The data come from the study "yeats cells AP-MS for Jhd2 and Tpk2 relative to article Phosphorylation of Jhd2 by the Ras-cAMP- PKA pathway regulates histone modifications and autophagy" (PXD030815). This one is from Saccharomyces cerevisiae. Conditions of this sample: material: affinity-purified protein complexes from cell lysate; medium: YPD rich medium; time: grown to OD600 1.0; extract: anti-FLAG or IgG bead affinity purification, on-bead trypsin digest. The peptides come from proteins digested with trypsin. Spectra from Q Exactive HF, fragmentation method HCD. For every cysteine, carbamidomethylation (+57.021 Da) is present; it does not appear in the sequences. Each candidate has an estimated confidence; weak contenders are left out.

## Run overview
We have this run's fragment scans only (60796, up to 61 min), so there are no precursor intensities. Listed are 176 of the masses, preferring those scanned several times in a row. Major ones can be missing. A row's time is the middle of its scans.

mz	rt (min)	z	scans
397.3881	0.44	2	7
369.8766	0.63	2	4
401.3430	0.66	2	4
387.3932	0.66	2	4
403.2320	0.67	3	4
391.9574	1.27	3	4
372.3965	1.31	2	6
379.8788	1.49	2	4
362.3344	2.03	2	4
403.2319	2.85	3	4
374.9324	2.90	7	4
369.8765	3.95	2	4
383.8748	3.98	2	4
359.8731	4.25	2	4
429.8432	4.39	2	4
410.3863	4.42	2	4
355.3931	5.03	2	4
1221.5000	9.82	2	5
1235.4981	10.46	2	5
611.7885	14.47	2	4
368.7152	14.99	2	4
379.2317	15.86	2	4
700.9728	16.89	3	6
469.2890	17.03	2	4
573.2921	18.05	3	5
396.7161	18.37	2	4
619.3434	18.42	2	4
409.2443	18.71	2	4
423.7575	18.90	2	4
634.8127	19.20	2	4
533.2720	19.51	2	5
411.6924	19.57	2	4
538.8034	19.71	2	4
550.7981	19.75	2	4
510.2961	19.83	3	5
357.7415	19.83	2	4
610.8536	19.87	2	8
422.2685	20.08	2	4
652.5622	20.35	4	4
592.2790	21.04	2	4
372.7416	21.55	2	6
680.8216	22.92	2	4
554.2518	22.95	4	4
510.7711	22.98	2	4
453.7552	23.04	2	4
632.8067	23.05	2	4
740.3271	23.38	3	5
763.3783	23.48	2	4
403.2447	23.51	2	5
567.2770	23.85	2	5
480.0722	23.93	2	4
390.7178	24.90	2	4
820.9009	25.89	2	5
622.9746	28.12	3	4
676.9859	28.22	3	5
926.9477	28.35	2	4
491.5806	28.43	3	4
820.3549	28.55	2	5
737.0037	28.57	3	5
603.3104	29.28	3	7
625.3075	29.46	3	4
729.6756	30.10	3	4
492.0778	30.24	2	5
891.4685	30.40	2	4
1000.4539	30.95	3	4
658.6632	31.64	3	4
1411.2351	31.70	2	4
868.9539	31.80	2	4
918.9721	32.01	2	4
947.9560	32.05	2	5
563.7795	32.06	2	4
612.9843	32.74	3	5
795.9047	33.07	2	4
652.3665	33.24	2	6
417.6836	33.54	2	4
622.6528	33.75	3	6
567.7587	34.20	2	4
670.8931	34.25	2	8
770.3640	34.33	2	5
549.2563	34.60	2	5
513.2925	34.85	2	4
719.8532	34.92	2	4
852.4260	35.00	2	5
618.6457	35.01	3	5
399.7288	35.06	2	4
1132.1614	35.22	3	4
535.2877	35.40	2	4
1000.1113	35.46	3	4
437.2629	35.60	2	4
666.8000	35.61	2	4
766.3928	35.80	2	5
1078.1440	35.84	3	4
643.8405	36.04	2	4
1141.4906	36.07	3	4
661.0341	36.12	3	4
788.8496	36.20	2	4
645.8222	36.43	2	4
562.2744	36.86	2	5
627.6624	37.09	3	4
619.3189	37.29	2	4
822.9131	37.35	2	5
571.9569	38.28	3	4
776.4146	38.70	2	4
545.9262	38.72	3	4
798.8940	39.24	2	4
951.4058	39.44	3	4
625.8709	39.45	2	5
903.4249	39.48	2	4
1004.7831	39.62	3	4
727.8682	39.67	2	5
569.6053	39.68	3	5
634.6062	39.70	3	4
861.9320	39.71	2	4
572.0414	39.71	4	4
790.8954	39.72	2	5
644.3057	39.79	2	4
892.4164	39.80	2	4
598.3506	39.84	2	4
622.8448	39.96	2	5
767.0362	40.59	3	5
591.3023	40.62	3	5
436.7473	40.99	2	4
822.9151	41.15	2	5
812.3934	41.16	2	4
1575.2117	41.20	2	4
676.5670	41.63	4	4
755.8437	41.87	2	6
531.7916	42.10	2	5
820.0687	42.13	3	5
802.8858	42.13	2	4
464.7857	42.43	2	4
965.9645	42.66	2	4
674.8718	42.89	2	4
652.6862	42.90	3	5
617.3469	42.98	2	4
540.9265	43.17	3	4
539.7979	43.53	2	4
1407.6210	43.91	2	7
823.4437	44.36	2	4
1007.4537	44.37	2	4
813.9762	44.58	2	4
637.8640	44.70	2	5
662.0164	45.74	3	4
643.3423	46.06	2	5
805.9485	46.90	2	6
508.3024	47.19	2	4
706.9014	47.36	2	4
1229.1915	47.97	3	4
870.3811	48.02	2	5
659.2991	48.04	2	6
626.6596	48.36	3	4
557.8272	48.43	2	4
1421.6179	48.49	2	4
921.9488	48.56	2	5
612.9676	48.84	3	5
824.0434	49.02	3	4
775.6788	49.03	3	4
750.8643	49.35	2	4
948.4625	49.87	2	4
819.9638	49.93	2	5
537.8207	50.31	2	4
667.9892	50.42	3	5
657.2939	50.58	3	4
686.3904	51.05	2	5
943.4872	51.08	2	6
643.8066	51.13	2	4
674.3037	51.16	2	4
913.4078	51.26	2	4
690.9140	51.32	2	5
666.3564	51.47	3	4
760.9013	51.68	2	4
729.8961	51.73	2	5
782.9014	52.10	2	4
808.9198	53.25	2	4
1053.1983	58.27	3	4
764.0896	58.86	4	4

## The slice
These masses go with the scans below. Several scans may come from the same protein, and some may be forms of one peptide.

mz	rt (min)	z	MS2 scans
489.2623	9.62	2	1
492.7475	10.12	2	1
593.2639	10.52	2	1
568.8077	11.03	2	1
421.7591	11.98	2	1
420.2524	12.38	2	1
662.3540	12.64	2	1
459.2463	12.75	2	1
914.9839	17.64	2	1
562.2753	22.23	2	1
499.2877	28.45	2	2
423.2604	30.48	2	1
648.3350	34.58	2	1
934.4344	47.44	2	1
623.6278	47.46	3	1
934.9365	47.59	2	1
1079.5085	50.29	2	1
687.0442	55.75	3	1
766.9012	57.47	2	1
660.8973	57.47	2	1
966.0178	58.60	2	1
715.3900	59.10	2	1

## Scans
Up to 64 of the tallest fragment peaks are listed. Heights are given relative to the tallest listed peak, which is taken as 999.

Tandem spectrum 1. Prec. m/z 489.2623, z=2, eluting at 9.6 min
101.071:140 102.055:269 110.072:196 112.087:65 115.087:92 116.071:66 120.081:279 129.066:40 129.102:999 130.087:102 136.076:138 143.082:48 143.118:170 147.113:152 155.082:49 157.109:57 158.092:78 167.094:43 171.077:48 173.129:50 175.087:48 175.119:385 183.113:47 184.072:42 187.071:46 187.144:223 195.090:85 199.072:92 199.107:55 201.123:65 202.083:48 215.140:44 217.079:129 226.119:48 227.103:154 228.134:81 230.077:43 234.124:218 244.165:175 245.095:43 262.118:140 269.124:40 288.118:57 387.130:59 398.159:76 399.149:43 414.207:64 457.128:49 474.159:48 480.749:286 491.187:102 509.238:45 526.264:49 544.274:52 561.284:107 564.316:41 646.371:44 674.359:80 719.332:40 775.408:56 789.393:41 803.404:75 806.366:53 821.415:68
Peptide call: RQEFLER
Chance of being right: 95%
From: Large ribosomal subunit protein eL21A (RPL21A, Q02753) (or a close relative)
Annotated peaks:
y1 175.12
parent-NH3^2 480.75
immonium F 120.08
immonium E 102.06
immonium Q 101.07
b4 561.28
b5 674.36
y1-NH3 158.09
b6 803.40
y6 821.42
immonium R-NH3 112.09
b3 414.21
y1-H2O 157.11
a6 775.41
a5 646.37
y4 564.32

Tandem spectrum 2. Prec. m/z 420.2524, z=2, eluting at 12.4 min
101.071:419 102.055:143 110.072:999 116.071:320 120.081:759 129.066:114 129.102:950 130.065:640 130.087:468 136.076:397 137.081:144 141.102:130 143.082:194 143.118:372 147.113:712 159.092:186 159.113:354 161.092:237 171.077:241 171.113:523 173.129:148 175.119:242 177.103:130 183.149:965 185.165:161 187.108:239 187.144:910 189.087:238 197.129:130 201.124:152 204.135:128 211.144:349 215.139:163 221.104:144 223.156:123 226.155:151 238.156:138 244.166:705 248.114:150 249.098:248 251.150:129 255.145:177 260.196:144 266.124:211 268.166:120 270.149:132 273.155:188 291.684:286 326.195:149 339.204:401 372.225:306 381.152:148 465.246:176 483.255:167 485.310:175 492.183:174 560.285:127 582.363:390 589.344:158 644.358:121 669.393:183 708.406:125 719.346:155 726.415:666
Peptide call: IGSPLGAPK
Chance of being right: 99%
From: Multiprotein-bridging factor 1 (MBF1, O14467)
Annotated peaks:
y1-H2O 129.10
y1 147.11
y2 244.17
y8 726.42
b2 171.11
y1-NH3 130.09
PLGA internal 339.20
y6 582.36
a2 143.12
y4 372.23
y6^2 291.68
y7 669.39
y5 485.31
y2-H2O 226.16
y7-H2O^2 326.20
y8-H2O 708.41
PLG internal 268.17

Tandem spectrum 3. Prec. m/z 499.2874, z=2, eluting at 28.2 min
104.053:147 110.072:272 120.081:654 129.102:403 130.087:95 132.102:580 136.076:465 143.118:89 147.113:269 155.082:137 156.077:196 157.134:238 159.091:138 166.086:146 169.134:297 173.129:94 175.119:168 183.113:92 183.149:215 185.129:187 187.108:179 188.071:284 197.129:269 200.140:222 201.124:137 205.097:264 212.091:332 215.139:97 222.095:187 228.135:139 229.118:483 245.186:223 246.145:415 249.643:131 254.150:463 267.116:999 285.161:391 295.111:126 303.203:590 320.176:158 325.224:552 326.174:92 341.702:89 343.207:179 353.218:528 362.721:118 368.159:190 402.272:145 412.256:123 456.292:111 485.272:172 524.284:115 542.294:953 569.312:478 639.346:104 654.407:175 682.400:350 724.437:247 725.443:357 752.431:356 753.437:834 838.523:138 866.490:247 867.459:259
Peptide call: KEGGLGPINI
Chance of being right: 99%
From: Peroxiredoxin TSA1 (TSA1, P34760)
Annotated peaks:
b6 542.29
y1 132.10
y2-NH3 229.12
y2 246.15
b8 752.43
a8 724.44
b5 485.27
b7^2 320.18
y2-H2O 228.14
b6-H2O 524.28
b7 639.35

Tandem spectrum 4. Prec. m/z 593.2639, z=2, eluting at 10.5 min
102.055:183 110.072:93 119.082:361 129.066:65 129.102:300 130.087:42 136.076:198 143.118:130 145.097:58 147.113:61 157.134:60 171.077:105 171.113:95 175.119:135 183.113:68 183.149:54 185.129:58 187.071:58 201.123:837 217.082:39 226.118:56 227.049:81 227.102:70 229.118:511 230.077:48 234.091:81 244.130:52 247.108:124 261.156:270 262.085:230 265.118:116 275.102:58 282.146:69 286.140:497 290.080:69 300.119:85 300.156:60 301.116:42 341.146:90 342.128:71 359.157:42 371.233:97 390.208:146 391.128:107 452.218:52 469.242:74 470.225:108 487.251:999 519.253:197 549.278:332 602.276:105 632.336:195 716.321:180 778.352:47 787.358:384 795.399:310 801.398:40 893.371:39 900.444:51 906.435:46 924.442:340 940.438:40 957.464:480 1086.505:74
Peptide call: TCEYIESQR
Chance of being right: 99%
From: Vacuolar protein sorting-associated protein 35 (VPS35, P34110)
Annotated peaks:
y7 924.44
y6 795.40
b2 262.09
immonium Y 136.08
y4 519.25
y5 632.34
immonium E 102.06
y3 390.21
y1 175.12
b3 391.13
a2 234.09
y7-H2O 906.44

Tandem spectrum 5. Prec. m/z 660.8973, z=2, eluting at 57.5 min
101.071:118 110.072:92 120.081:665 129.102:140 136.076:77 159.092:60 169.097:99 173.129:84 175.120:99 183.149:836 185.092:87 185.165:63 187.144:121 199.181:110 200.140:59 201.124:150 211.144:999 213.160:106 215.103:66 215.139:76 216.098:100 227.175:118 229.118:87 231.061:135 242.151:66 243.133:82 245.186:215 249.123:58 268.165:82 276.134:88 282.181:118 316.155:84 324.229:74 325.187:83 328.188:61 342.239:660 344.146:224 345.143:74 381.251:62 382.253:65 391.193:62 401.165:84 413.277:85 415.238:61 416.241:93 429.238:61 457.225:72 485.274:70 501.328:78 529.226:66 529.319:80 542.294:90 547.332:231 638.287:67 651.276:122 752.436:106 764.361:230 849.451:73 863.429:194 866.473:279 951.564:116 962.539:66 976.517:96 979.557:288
Compared with scan 3, this peptide measures about 323.22 Da heavier. Recurring here: that scan's b5, b6 and b8.
Peptide call: KEGGLGPINIPLL
Chance of being right: 99%
From: Peroxiredoxin TSA1 (TSA1, P34760)
Annotated peaks:
y3 342.24
b10 979.56
b9 866.47
y2 245.19
y2-H2O 227.18
a10 951.56
b8 752.44
b6 542.29
y3-H2O 324.23
b9-NH3 849.45
b5 485.27
b10-NH3 962.54

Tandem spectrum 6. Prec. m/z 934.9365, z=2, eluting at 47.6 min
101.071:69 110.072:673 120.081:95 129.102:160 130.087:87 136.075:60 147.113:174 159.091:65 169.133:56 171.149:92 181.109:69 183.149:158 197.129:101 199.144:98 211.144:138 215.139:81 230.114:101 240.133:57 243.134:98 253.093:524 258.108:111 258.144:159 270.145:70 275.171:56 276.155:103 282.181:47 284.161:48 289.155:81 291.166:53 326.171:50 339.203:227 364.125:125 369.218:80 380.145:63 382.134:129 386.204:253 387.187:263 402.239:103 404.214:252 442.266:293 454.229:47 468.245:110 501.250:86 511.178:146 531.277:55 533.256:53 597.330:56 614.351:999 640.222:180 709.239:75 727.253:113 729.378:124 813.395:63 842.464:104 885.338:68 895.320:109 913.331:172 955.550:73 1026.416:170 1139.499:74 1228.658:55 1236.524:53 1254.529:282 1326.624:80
Peptide call: HDEEESWILDPIQEK selected as M+1
Chance of being right: 99%
From: Vacuolar protein sorting-associated protein 35 (VPS35, P34110)
Annotated peaks:
y5 614.35
immonium H 110.07
b2 253.09
b10 1254.53
y3-NH3 387.19
y3-H2O 386.20
y3 404.21
PIQ internal 339.20
b5 640.22
y1 147.11
b7 913.33
b8 1026.42
y1-H2O 129.10
y2-H2O 258.14
PI-CO internal 183.15
b4 511.18
PI internal 211.14
b3 382.13
b3-H2O 364.13
y6 729.38
b6 727.25
QE internal 258.11
PIQE internal 468.25
b7-H2O 895.32
y7 842.46
y2 276.16
QE-CO internal 230.11
y1-NH3 130.09
b6-H2O 709.24
b9 1139.50
y8 955.55
immonium Q 101.07
a7 885.34
immonium W 159.09
y5-NH3 597.33
y10 1228.66
b10-H2O 1236.52
LDP internal 326.17
DPIQ internal 454.23

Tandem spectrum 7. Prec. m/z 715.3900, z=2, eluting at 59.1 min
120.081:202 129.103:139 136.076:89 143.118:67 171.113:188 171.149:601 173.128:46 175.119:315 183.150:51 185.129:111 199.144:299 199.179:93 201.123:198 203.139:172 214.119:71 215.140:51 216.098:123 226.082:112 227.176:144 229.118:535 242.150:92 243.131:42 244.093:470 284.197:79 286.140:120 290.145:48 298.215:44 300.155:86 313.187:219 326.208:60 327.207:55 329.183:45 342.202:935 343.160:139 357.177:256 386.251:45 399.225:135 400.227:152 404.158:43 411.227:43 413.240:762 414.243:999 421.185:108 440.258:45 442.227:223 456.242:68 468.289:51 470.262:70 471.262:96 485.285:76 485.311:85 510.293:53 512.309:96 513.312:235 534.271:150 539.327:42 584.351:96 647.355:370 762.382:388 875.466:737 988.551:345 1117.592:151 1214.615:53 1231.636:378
Peptide call: VVNEIIDILMDR
Chance of being right: 99%
From: Vacuolar protein sorting-associated protein 35 (VPS35, P34110)
Annotated peaks:
IID internal 342.20
y7 875.47
a2 171.15
y6 762.38
y10 1231.64
y5 647.36
y8 988.55
y1 175.12
b2 199.14
NEI internal 357.18
b4 442.23
b3 313.19
y9 1117.59
y4 534.27
VNE internal 343.16
y3 421.19
NEII internal 470.26
y10-NH3 1214.62
y2 290.15
y3-NH3 404.16

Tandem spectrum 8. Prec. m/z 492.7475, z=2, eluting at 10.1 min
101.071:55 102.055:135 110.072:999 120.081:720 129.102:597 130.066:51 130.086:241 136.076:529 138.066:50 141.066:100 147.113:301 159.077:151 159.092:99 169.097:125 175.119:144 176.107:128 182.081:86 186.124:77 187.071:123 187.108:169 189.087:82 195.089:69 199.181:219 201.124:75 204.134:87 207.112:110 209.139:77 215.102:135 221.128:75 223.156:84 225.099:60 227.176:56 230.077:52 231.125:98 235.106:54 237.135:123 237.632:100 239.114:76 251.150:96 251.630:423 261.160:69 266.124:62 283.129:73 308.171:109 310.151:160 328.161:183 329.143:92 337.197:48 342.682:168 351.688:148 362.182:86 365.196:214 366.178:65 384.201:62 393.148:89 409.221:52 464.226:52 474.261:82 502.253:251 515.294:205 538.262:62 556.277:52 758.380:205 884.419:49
Peptide call: HGAVHLSTY
Chance of being right: 99%
From: Large ribosomal subunit protein eL21A (RPL21A, Q02753)
Annotated peaks:
immonium H 110.07
immonium Y 136.08
b5^2 251.63
b5 502.25
b4 365.20
b7-H2O^2 342.68
b7^2 351.69
b6^2 308.17
y1 182.08
y2 283.13
b2 195.09
b3 266.12
a4 337.20

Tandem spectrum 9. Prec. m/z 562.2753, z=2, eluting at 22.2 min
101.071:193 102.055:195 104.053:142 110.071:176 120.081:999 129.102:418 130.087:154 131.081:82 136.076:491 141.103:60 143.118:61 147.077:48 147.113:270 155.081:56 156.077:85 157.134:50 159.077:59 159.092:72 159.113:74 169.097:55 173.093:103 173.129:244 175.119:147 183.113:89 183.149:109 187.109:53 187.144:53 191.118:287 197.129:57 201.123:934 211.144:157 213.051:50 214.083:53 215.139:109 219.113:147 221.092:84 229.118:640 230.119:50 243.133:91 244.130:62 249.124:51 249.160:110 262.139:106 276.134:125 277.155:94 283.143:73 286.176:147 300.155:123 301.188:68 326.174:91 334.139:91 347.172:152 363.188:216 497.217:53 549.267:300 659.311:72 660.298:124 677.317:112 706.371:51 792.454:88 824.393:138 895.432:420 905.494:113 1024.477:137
Peptide call: VEAFQWTDK
Chance of being right: 99%
From: Peroxiredoxin TSA1 (TSA1, P34760)
Annotated peaks:
immonium F 120.08
a2 201.12
b2 229.12
y7 895.43
y1-H2O 129.10
y4 549.27
AF-CO internal 191.12
y1 147.11
y3 363.19
immonium E 102.06
immonium Q 101.07
y1-NH3 130.09
AFQ internal 347.17
AF internal 219.11
y6 824.39
y8 1024.48
FQ internal 276.13
y5-NH3 660.30
b3 300.16
y2 262.14
y5-H2O 659.31
immonium W 159.09
y2-H2O 244.13

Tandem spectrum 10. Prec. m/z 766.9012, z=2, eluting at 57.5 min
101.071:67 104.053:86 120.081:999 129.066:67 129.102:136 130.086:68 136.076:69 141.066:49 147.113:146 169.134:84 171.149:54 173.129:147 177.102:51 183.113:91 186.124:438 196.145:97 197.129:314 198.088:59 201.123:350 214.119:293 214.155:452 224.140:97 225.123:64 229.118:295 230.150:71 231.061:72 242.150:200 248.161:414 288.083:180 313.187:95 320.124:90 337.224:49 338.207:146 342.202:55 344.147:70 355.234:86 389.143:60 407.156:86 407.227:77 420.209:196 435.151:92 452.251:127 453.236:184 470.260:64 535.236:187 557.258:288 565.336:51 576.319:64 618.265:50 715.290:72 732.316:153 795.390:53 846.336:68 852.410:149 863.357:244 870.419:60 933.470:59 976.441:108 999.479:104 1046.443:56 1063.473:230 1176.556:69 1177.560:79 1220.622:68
Peptide call: NVVSSIDEIMQGIK
Chance of being right: 90%
From: N-alpha-acetyltransferase 35, NatC auxiliary subunit (MAK10, Q02197)
Annotated peaks:
a2 186.12
b2 214.12
y1 147.11
y1-H2O 129.10
b3 313.19
immonium M 104.05
y11 1220.62
y1-NH3 130.09
immonium Q 101.07
y5 576.32
y8 933.47

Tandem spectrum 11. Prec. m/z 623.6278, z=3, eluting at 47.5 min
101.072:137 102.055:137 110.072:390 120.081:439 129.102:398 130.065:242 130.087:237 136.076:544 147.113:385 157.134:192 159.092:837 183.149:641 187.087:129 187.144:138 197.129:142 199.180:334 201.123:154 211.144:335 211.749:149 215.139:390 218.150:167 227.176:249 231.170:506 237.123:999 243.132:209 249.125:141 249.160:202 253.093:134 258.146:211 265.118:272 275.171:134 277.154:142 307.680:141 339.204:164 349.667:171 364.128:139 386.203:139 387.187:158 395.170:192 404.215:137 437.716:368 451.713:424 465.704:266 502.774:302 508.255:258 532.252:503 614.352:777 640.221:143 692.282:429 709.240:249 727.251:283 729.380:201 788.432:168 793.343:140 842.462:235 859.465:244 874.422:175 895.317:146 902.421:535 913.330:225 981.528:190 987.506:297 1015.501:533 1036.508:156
Peptide call: HDEEESWILDPIQEK selected as M+1
Chance of being right: 99%
From: Vacuolar protein sorting-associated protein 35 (VPS35, P34110)
Annotated peaks:
immonium W 159.09
y5 614.35
y1-H2O 129.10
immonium H 110.07
y1 147.11
b6 727.25
b6-H2O 709.24
y1-NH3 130.09
y7 842.46
b7 913.33
y2-H2O 258.15
y6 729.38
PIQ internal 339.20
y3-NH3 387.19
b7-H2O 895.32
b5 640.22
y5^2 307.68
y3-H2O 386.20
b6^2 364.13
immonium E 102.06
immonium Q 101.07
y3 404.22
b2 253.09

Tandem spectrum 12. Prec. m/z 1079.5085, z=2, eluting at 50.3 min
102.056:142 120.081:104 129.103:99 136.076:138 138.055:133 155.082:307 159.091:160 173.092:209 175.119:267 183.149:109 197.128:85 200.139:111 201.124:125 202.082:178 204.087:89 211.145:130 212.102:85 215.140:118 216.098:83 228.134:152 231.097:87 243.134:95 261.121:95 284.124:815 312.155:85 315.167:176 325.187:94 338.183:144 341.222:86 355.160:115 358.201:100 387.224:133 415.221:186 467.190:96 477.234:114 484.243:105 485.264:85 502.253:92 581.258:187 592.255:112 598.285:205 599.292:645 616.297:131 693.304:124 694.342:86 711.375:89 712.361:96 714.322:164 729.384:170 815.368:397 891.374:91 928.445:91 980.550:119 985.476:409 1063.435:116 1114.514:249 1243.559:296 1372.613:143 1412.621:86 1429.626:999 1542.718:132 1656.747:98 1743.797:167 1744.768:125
Peptide call: ATEISNIGEEEGITDNFYR
Chance of being right: 90%
From: Vacuolar protein sorting-associated protein 35 (VPS35, P34110)
Annotated peaks:
y12 1429.63
b3-H2O 284.12
y4 599.29
y8 985.48
y6 815.37
b2-H2O 155.08
y10 1243.56
y1 175.12
y9 1114.51
b2 173.09
b6-H2O 598.29
b4 415.22
SN internal 202.08
ISN internal 315.17
b7 729.38
y15 1743.80
y5 714.32
NI internal 228.13
y2 338.18
y11 1372.61
immonium E 102.06
immonium Y 136.08
a4 387.22
y13 1542.72
b6 616.30
IS internal 201.12
IT internal 215.14
NI-CO internal 200.14
b5-H2O 484.24
immonium F 120.08
y14 1656.75
b7-NH3 712.36
EI internal 243.13
b5 502.25
y7 928.45
b7-H2O 711.38
TE internal 231.10
y12-NH3 1412.62
IT-H2O internal 197.13

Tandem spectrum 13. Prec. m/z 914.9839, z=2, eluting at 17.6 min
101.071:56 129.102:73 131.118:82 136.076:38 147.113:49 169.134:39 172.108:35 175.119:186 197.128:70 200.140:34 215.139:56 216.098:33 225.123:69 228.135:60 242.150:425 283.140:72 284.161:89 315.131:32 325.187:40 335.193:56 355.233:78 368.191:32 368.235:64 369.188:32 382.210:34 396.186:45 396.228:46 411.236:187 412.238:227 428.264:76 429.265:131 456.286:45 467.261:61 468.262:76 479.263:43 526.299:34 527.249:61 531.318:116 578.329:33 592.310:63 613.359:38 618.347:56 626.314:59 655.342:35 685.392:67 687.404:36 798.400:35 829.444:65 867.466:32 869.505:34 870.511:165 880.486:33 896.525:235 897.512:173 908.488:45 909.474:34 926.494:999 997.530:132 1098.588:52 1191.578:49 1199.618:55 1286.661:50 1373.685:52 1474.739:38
Peptide call: LQLTSSTTAPPNSPVTSK
Chance of being right: 99%
From: Vacuolar protein sorting-associated protein 35 (VPS35, P34110)
Annotated peaks:
y9 926.49
b2 242.15
y10 997.53
y5 531.32
SPV internal 284.16
b3 355.23
y1-H2O 129.10
PV internal 197.13
b2-NH3 225.12
y8 829.44
PPNSPV internal 592.31
y3 335.19
immonium Q 101.07
LT internal 215.14
y6 618.35
y12 1199.62
y11 1098.59
y14 1373.69
y13 1286.66
y1 147.11
y9-H2O 908.49
b4 456.29
PPNS internal 396.19
PV-CO internal 169.13
y15 1474.74
y9-NH3 909.47

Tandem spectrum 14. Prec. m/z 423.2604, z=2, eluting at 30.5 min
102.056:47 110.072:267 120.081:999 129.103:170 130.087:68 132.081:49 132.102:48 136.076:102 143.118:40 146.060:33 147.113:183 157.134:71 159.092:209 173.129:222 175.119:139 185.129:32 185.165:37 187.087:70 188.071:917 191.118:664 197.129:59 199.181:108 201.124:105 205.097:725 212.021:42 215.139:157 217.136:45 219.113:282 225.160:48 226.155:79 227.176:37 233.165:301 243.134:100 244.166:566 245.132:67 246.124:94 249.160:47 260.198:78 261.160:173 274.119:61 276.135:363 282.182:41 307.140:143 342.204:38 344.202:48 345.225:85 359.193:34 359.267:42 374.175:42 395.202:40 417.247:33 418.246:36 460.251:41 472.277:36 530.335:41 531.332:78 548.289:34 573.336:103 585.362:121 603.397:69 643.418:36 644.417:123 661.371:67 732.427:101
Peptide call: LFIIDPK
Chance of being right: 99%
From: Peroxiredoxin TSA1 (TSA1, P34760) (or a close relative)
Annotated peaks:
immonium F 120.08
y2 244.17
a2 233.17
y1 147.11
b2 261.16
y1-H2O 129.10
y5 585.36
y6 732.43
y2-H2O 226.16
y1-NH3 130.09
IID internal 342.20
y4 472.28
y3 359.19

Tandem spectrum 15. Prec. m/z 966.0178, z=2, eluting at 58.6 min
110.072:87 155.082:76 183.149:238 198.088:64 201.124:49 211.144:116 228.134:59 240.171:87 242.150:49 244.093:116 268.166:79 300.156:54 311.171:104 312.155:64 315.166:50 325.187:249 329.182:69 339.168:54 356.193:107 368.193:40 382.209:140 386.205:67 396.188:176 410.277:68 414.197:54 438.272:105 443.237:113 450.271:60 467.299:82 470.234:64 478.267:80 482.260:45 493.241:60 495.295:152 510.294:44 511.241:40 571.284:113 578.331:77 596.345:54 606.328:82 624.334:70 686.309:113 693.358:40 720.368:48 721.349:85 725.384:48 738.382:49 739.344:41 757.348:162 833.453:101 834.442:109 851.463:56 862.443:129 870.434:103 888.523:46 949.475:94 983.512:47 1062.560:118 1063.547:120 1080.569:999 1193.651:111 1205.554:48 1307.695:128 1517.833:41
Peptide call: EGGLGPINIPLLADTNHSL
Chance of being right: 99%
From: Peroxiredoxin TSA1 (TSA1, P34760)
Annotated peaks:
y10 1080.57
PIN internal 325.19
PI-CO internal 183.15
b5-H2O 396.19
y7 757.35
GPIN internal 382.21
y12 1307.70
y10-NH3 1063.55
y10-H2O 1062.56
b3 244.09
PI internal 211.14
y5 571.28
y6 686.31
y11 1193.65
b9-NH3 834.44
y3 356.19
PINI internal 438.27
y8 870.43
b9-H2O 833.45
immonium H 110.07
b8-NH3 721.35
b7-H2O 606.33
LGP internal 268.17
GP internal 155.08
b7 624.33
a5 386.21
y4 470.23
b6-H2O 493.24
IN internal 228.13
b9 851.46
b4-H2O 339.17
LAD internal 300.16
b5 414.20
a7 596.35
y2-H2O 201.12
b8 738.38
b8-H2O 720.37
y9 983.51
PLLAD internal 510.29
y14 1517.83
y7-H2O 739.34

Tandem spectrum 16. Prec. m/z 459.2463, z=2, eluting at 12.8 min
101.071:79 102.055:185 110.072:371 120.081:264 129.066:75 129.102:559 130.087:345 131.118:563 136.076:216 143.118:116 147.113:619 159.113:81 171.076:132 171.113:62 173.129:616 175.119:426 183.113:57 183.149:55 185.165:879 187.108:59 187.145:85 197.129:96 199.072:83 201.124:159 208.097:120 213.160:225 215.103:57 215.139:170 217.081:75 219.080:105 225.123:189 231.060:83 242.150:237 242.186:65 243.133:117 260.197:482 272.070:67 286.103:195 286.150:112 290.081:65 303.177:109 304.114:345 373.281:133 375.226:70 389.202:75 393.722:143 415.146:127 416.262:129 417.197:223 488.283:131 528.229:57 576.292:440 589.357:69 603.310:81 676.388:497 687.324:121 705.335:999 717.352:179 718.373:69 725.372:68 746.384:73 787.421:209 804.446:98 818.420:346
Peptide call: VLECLQR
Chance of being right: 99%
From: Vacuolar protein sorting-associated protein 35 (VPS35, P34110)
Annotated peaks:
y5 705.34
a2 185.17
y4 576.29
y1 175.12
y6 818.42
b2 213.16
immonium E 102.06
y3 416.26
y5-H2O 687.32
y2-NH3 286.15
y2 303.18
immonium Q 101.07
b6-H2O 725.37
Probably co-isolated: LQSSEILK/2 at m/z 459.27, with y1 147.11, b2 242.15, y2 260.20, y3 373.28, y5 589.36, y6 676.39, y7 804.45

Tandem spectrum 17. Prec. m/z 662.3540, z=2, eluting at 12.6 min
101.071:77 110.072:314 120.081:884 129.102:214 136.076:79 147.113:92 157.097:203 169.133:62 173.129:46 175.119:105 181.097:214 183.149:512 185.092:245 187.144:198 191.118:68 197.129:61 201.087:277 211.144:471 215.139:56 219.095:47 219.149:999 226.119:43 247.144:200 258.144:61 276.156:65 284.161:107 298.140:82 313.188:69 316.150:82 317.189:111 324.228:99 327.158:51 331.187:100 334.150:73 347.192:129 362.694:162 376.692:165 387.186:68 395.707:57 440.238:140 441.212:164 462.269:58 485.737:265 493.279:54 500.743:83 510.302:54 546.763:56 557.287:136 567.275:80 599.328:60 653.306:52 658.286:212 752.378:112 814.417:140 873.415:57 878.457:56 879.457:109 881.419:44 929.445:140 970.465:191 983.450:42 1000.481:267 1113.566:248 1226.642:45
Peptide call: PLLADTNHSLSR
Chance of being right: 99%
From: Peroxiredoxin TSA1 (TSA1, P34760)
Annotated peaks:
a2 183.15
b2 211.14
immonium H 110.07
y9 1000.48
y10 1113.57
y7 814.42
y8 929.45
y10^2 557.29
y1 175.12
b3 324.23
y9^2 500.74
y5 599.33
y4 462.27
y11 1226.64
y9-NH3 983.45

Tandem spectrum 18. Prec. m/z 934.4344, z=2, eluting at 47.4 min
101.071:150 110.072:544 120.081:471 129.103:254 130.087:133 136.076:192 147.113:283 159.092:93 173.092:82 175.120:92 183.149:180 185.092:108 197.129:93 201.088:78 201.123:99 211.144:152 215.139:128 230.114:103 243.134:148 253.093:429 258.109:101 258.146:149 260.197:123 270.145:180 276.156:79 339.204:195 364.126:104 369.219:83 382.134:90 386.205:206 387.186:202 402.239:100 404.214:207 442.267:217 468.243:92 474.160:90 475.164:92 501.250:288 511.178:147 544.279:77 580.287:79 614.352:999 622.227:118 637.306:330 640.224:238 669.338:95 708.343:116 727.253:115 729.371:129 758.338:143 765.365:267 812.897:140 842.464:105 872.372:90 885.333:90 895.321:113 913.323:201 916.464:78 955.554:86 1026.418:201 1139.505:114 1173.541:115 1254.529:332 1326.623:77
Peptide call: HDEEESWILDPIQEK
Chance of being right: 99%
From: Vacuolar protein sorting-associated protein 35 (VPS35, P34110)
Annotated peaks:
y5 614.35
immonium H 110.07
b2 253.09
b10 1254.53
y1 147.11
y1-H2O 129.10
b5 640.22
y3 404.21
y3-H2O 386.21
y3-NH3 387.19
b8 1026.42
PIQ internal 339.20
PI-CO internal 183.15
PI internal 211.14
immonium Q 101.07
y2-H2O 258.15
b4 511.18
y1-NH3 130.09
b6 727.25
b9 1139.51
b7-H2O 895.32
y7 842.46
b3-H2O 364.13
QE-CO internal 230.11
QE internal 258.11
immonium W 159.09
PIQE internal 468.24
b3 382.13
y8 955.55
y2 276.16

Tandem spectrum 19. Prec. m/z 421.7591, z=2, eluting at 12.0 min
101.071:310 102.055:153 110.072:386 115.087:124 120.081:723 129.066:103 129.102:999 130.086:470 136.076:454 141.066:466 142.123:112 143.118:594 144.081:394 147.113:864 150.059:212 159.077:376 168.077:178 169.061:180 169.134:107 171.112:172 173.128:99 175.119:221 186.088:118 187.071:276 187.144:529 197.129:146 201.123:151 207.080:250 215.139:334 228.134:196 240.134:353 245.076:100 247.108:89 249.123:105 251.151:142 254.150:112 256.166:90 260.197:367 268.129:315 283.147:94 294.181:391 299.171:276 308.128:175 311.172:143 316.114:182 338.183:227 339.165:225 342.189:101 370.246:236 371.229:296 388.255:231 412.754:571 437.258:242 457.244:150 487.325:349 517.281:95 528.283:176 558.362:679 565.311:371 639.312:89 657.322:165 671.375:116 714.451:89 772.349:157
Peptide call: QGVAVQLK
Chance of being right: 99%
From: Large ribosomal subunit protein eL21A (RPL21A, Q02753) (or a close relative)
Annotated peaks:
y1-H2O 129.10
y1 147.11
y5 558.36
parent-H2O^2 412.75
y1-NH3 130.09
b6-H2O 565.31
y2 260.20
y4 487.33
b3-NH3 268.13
a1 101.07
y3-NH3 371.23
AVQ internal 299.17
y3-H2O 370.25
y3 388.26
b4-H2O 338.18
b4-NH3 339.17
GVA internal 228.13
b2-NH3 169.06
b2-H2O 168.08
b2 186.09
y7 714.45

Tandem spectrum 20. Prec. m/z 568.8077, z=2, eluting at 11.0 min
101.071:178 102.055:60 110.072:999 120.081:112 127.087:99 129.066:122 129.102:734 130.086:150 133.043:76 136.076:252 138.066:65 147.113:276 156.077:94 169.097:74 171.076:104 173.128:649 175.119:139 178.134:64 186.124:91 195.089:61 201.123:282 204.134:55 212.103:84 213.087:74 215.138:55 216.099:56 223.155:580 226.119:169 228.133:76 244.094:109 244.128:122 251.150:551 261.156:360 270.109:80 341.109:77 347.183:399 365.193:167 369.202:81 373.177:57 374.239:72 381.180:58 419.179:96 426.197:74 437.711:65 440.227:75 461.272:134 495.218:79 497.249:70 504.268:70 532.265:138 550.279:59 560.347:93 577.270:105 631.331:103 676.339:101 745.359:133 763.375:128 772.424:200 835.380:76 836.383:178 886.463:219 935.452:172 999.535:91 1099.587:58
Peptide call: HLNPDVSINK
Chance of being right: 99%
From: Vacuolar protein sorting-associated protein 35 (VPS35, P34110)
Annotated peaks:
immonium H 110.07
y1-H2O 129.10
SI-CO internal 173.13
a2 223.16
b2 251.15
b3-H2O 347.18
y2 261.16
SI internal 201.12
y1 147.11
y8 886.46
y7 772.42
b3 365.19
y1-NH3 130.09
y4 461.27
b7-H2O 745.36
b7 763.38
y2-NH3 244.13
b5 577.27
b6 676.34
y5 560.35
y9 999.54
NP internal 212.10
LN internal 228.13
NPDV internal 426.20
PD internal 213.09
y3 374.24

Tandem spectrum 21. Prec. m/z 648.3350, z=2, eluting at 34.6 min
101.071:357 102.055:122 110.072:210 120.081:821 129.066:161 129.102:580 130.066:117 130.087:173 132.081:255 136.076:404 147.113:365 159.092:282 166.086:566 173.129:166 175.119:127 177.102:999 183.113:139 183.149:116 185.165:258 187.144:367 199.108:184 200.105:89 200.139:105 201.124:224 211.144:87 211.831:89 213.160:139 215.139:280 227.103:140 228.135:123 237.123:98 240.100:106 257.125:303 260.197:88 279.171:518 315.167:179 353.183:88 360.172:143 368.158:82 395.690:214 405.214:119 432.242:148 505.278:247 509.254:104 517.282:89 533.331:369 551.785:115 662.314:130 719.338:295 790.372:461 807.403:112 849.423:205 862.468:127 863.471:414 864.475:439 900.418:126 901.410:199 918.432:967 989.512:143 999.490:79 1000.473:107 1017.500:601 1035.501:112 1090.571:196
Peptide call: KFEEQGAQVLF
Chance of being right: 99%
From: Peroxiredoxin TSA1 (TSA1, P34760)
Annotated peaks:
b8 918.43
immonium F 120.08
b9 1017.50
y1 166.09
y2 279.17
b7 790.37
immonium Q 101.07
QGA internal 257.13
b6 719.34
b7^2 395.69
b8-NH3 901.41
b6^2 360.17
b5 662.31
b8-H2O 900.42
immonium E 102.06
b3 405.21
b9-NH3 1000.47
b9^2 509.25
b9-H2O 999.49

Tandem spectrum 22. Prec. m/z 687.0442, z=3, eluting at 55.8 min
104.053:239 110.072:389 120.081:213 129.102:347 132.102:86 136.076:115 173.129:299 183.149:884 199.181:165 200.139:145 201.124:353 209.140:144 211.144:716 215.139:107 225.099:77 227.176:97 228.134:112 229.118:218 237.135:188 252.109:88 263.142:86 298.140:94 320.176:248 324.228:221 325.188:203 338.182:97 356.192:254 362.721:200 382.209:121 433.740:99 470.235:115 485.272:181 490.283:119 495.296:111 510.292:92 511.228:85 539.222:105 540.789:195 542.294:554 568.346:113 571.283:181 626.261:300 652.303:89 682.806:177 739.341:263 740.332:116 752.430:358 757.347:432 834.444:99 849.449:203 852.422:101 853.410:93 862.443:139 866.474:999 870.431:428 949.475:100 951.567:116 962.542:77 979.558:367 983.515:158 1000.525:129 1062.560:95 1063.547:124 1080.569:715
Relative to scan 15, the neutral mass is about 128.09 Da heavier. Recurring here: that scan's y3, y4, y5, y7, y8, y9 and y10. Moved by the same mass: that scan's b5 to 542.29 (b6 here), b7 to 752.43 (b8 here), b8 to 866.47 (b9 here), b9 to 979.56 (b10 here).
Peptide call: KEGGLGPINIPLLADTNHSL
Chance of being right: 99%
From: Peroxiredoxin TSA1 (TSA1, P34760)
Annotated peaks:
b9 866.47
PI-CO internal 183.15
PI internal 211.14
y10 1080.57
b6 542.29
y7 757.35
y8 870.43
immonium H 110.07
b10 979.56
b8 752.43
y2-H2O 201.12
y7-H2O 739.34
y3 356.19
b7^2 320.18
IPL internal 324.23
PIN internal 325.19
b9-NH3 849.45
y10^2 540.79
b5 485.27
y5 571.28
LL-CO internal 199.18
y9 983.52
IN-CO internal 200.14
y10-NH3 1063.55
GPIN internal 382.21
b10^2 490.28
a10 951.57
y4 470.24
IN internal 228.13
y8-H2O 852.42
b9^2 433.74
y3-H2O 338.18
LL internal 227.18
y10-H2O 1062.56
b3-NH3 298.14
y8-NH3 853.41
PLLAD internal 510.29
NH internal 252.11
y1 132.10
HS internal 225.10

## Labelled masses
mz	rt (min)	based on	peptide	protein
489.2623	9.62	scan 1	RQEFLER	RPL21A (or a close relative)
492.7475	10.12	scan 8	HGAVHLSTY	RPL21A
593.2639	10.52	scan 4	TCEYIESQR	VPS35
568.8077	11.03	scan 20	HLNPDVSINK	VPS35
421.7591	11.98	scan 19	QGVAVQLK	RPL21A (or a close relative)
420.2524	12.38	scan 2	IGSPLGAPK	MBF1
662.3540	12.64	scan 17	PLLADTNHSLSR	TSA1
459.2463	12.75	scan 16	VLECLQR	VPS35
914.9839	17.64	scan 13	LQLTSSTTAPPNSPVTSK	VPS35
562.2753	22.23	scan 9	VEAFQWTDK	TSA1
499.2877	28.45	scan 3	KEGGLGPINI	TSA1
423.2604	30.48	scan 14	LFIIDPK	TSA1 (or a close relative)
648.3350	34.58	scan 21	KFEEQGAQVLF	TSA1
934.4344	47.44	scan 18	HDEEESWILDPIQEK	VPS35
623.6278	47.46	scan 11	HDEEESWILDPIQEK selected as M+1	VPS35
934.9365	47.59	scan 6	HDEEESWILDPIQEK selected as M+1	VPS35
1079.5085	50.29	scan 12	ATEISNIGEEEGITDNFYR	VPS35
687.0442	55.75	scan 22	KEGGLGPINIPLLADTNHSL	TSA1
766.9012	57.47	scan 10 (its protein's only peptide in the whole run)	NVVSSIDEIMQGIK	MAK10 (rests on one peptide)
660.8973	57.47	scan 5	KEGGLGPINIPLL	TSA1
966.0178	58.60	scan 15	EGGLGPINIPLLADTNHSL	TSA1
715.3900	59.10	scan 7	VVNEIIDILMDR	VPS35

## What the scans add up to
- Scans 1, 8 and 19: 3 peptides of Large ribosomal subunit protein eL21A (RPL21A, Q02753). These scans cover residues 22-30, 102-108 and 122-129 of its 160 residues. 2 of the peptides could also come from a close relative.
- Scans 3, 5, 9, 14, 15, 17, 21 and 22: 8 peptides of Peroxiredoxin TSA1 (TSA1, P34760). These scans cover residues 61-71, 89-110, 126-132 and 156-164 of its 196 residues. 1 of the peptides could also come from a close relative.
- Scans 4, 6, 7, 11, 12, 13, 16, 18 and 20: 7 peptides of Vacuolar protein sorting-associated protein 35 (VPS35, P34110). These scans cover residues 269-278, 395-412, 441-452, 519-533, 746-764, 769-775 and 925-933 of its 944 residues.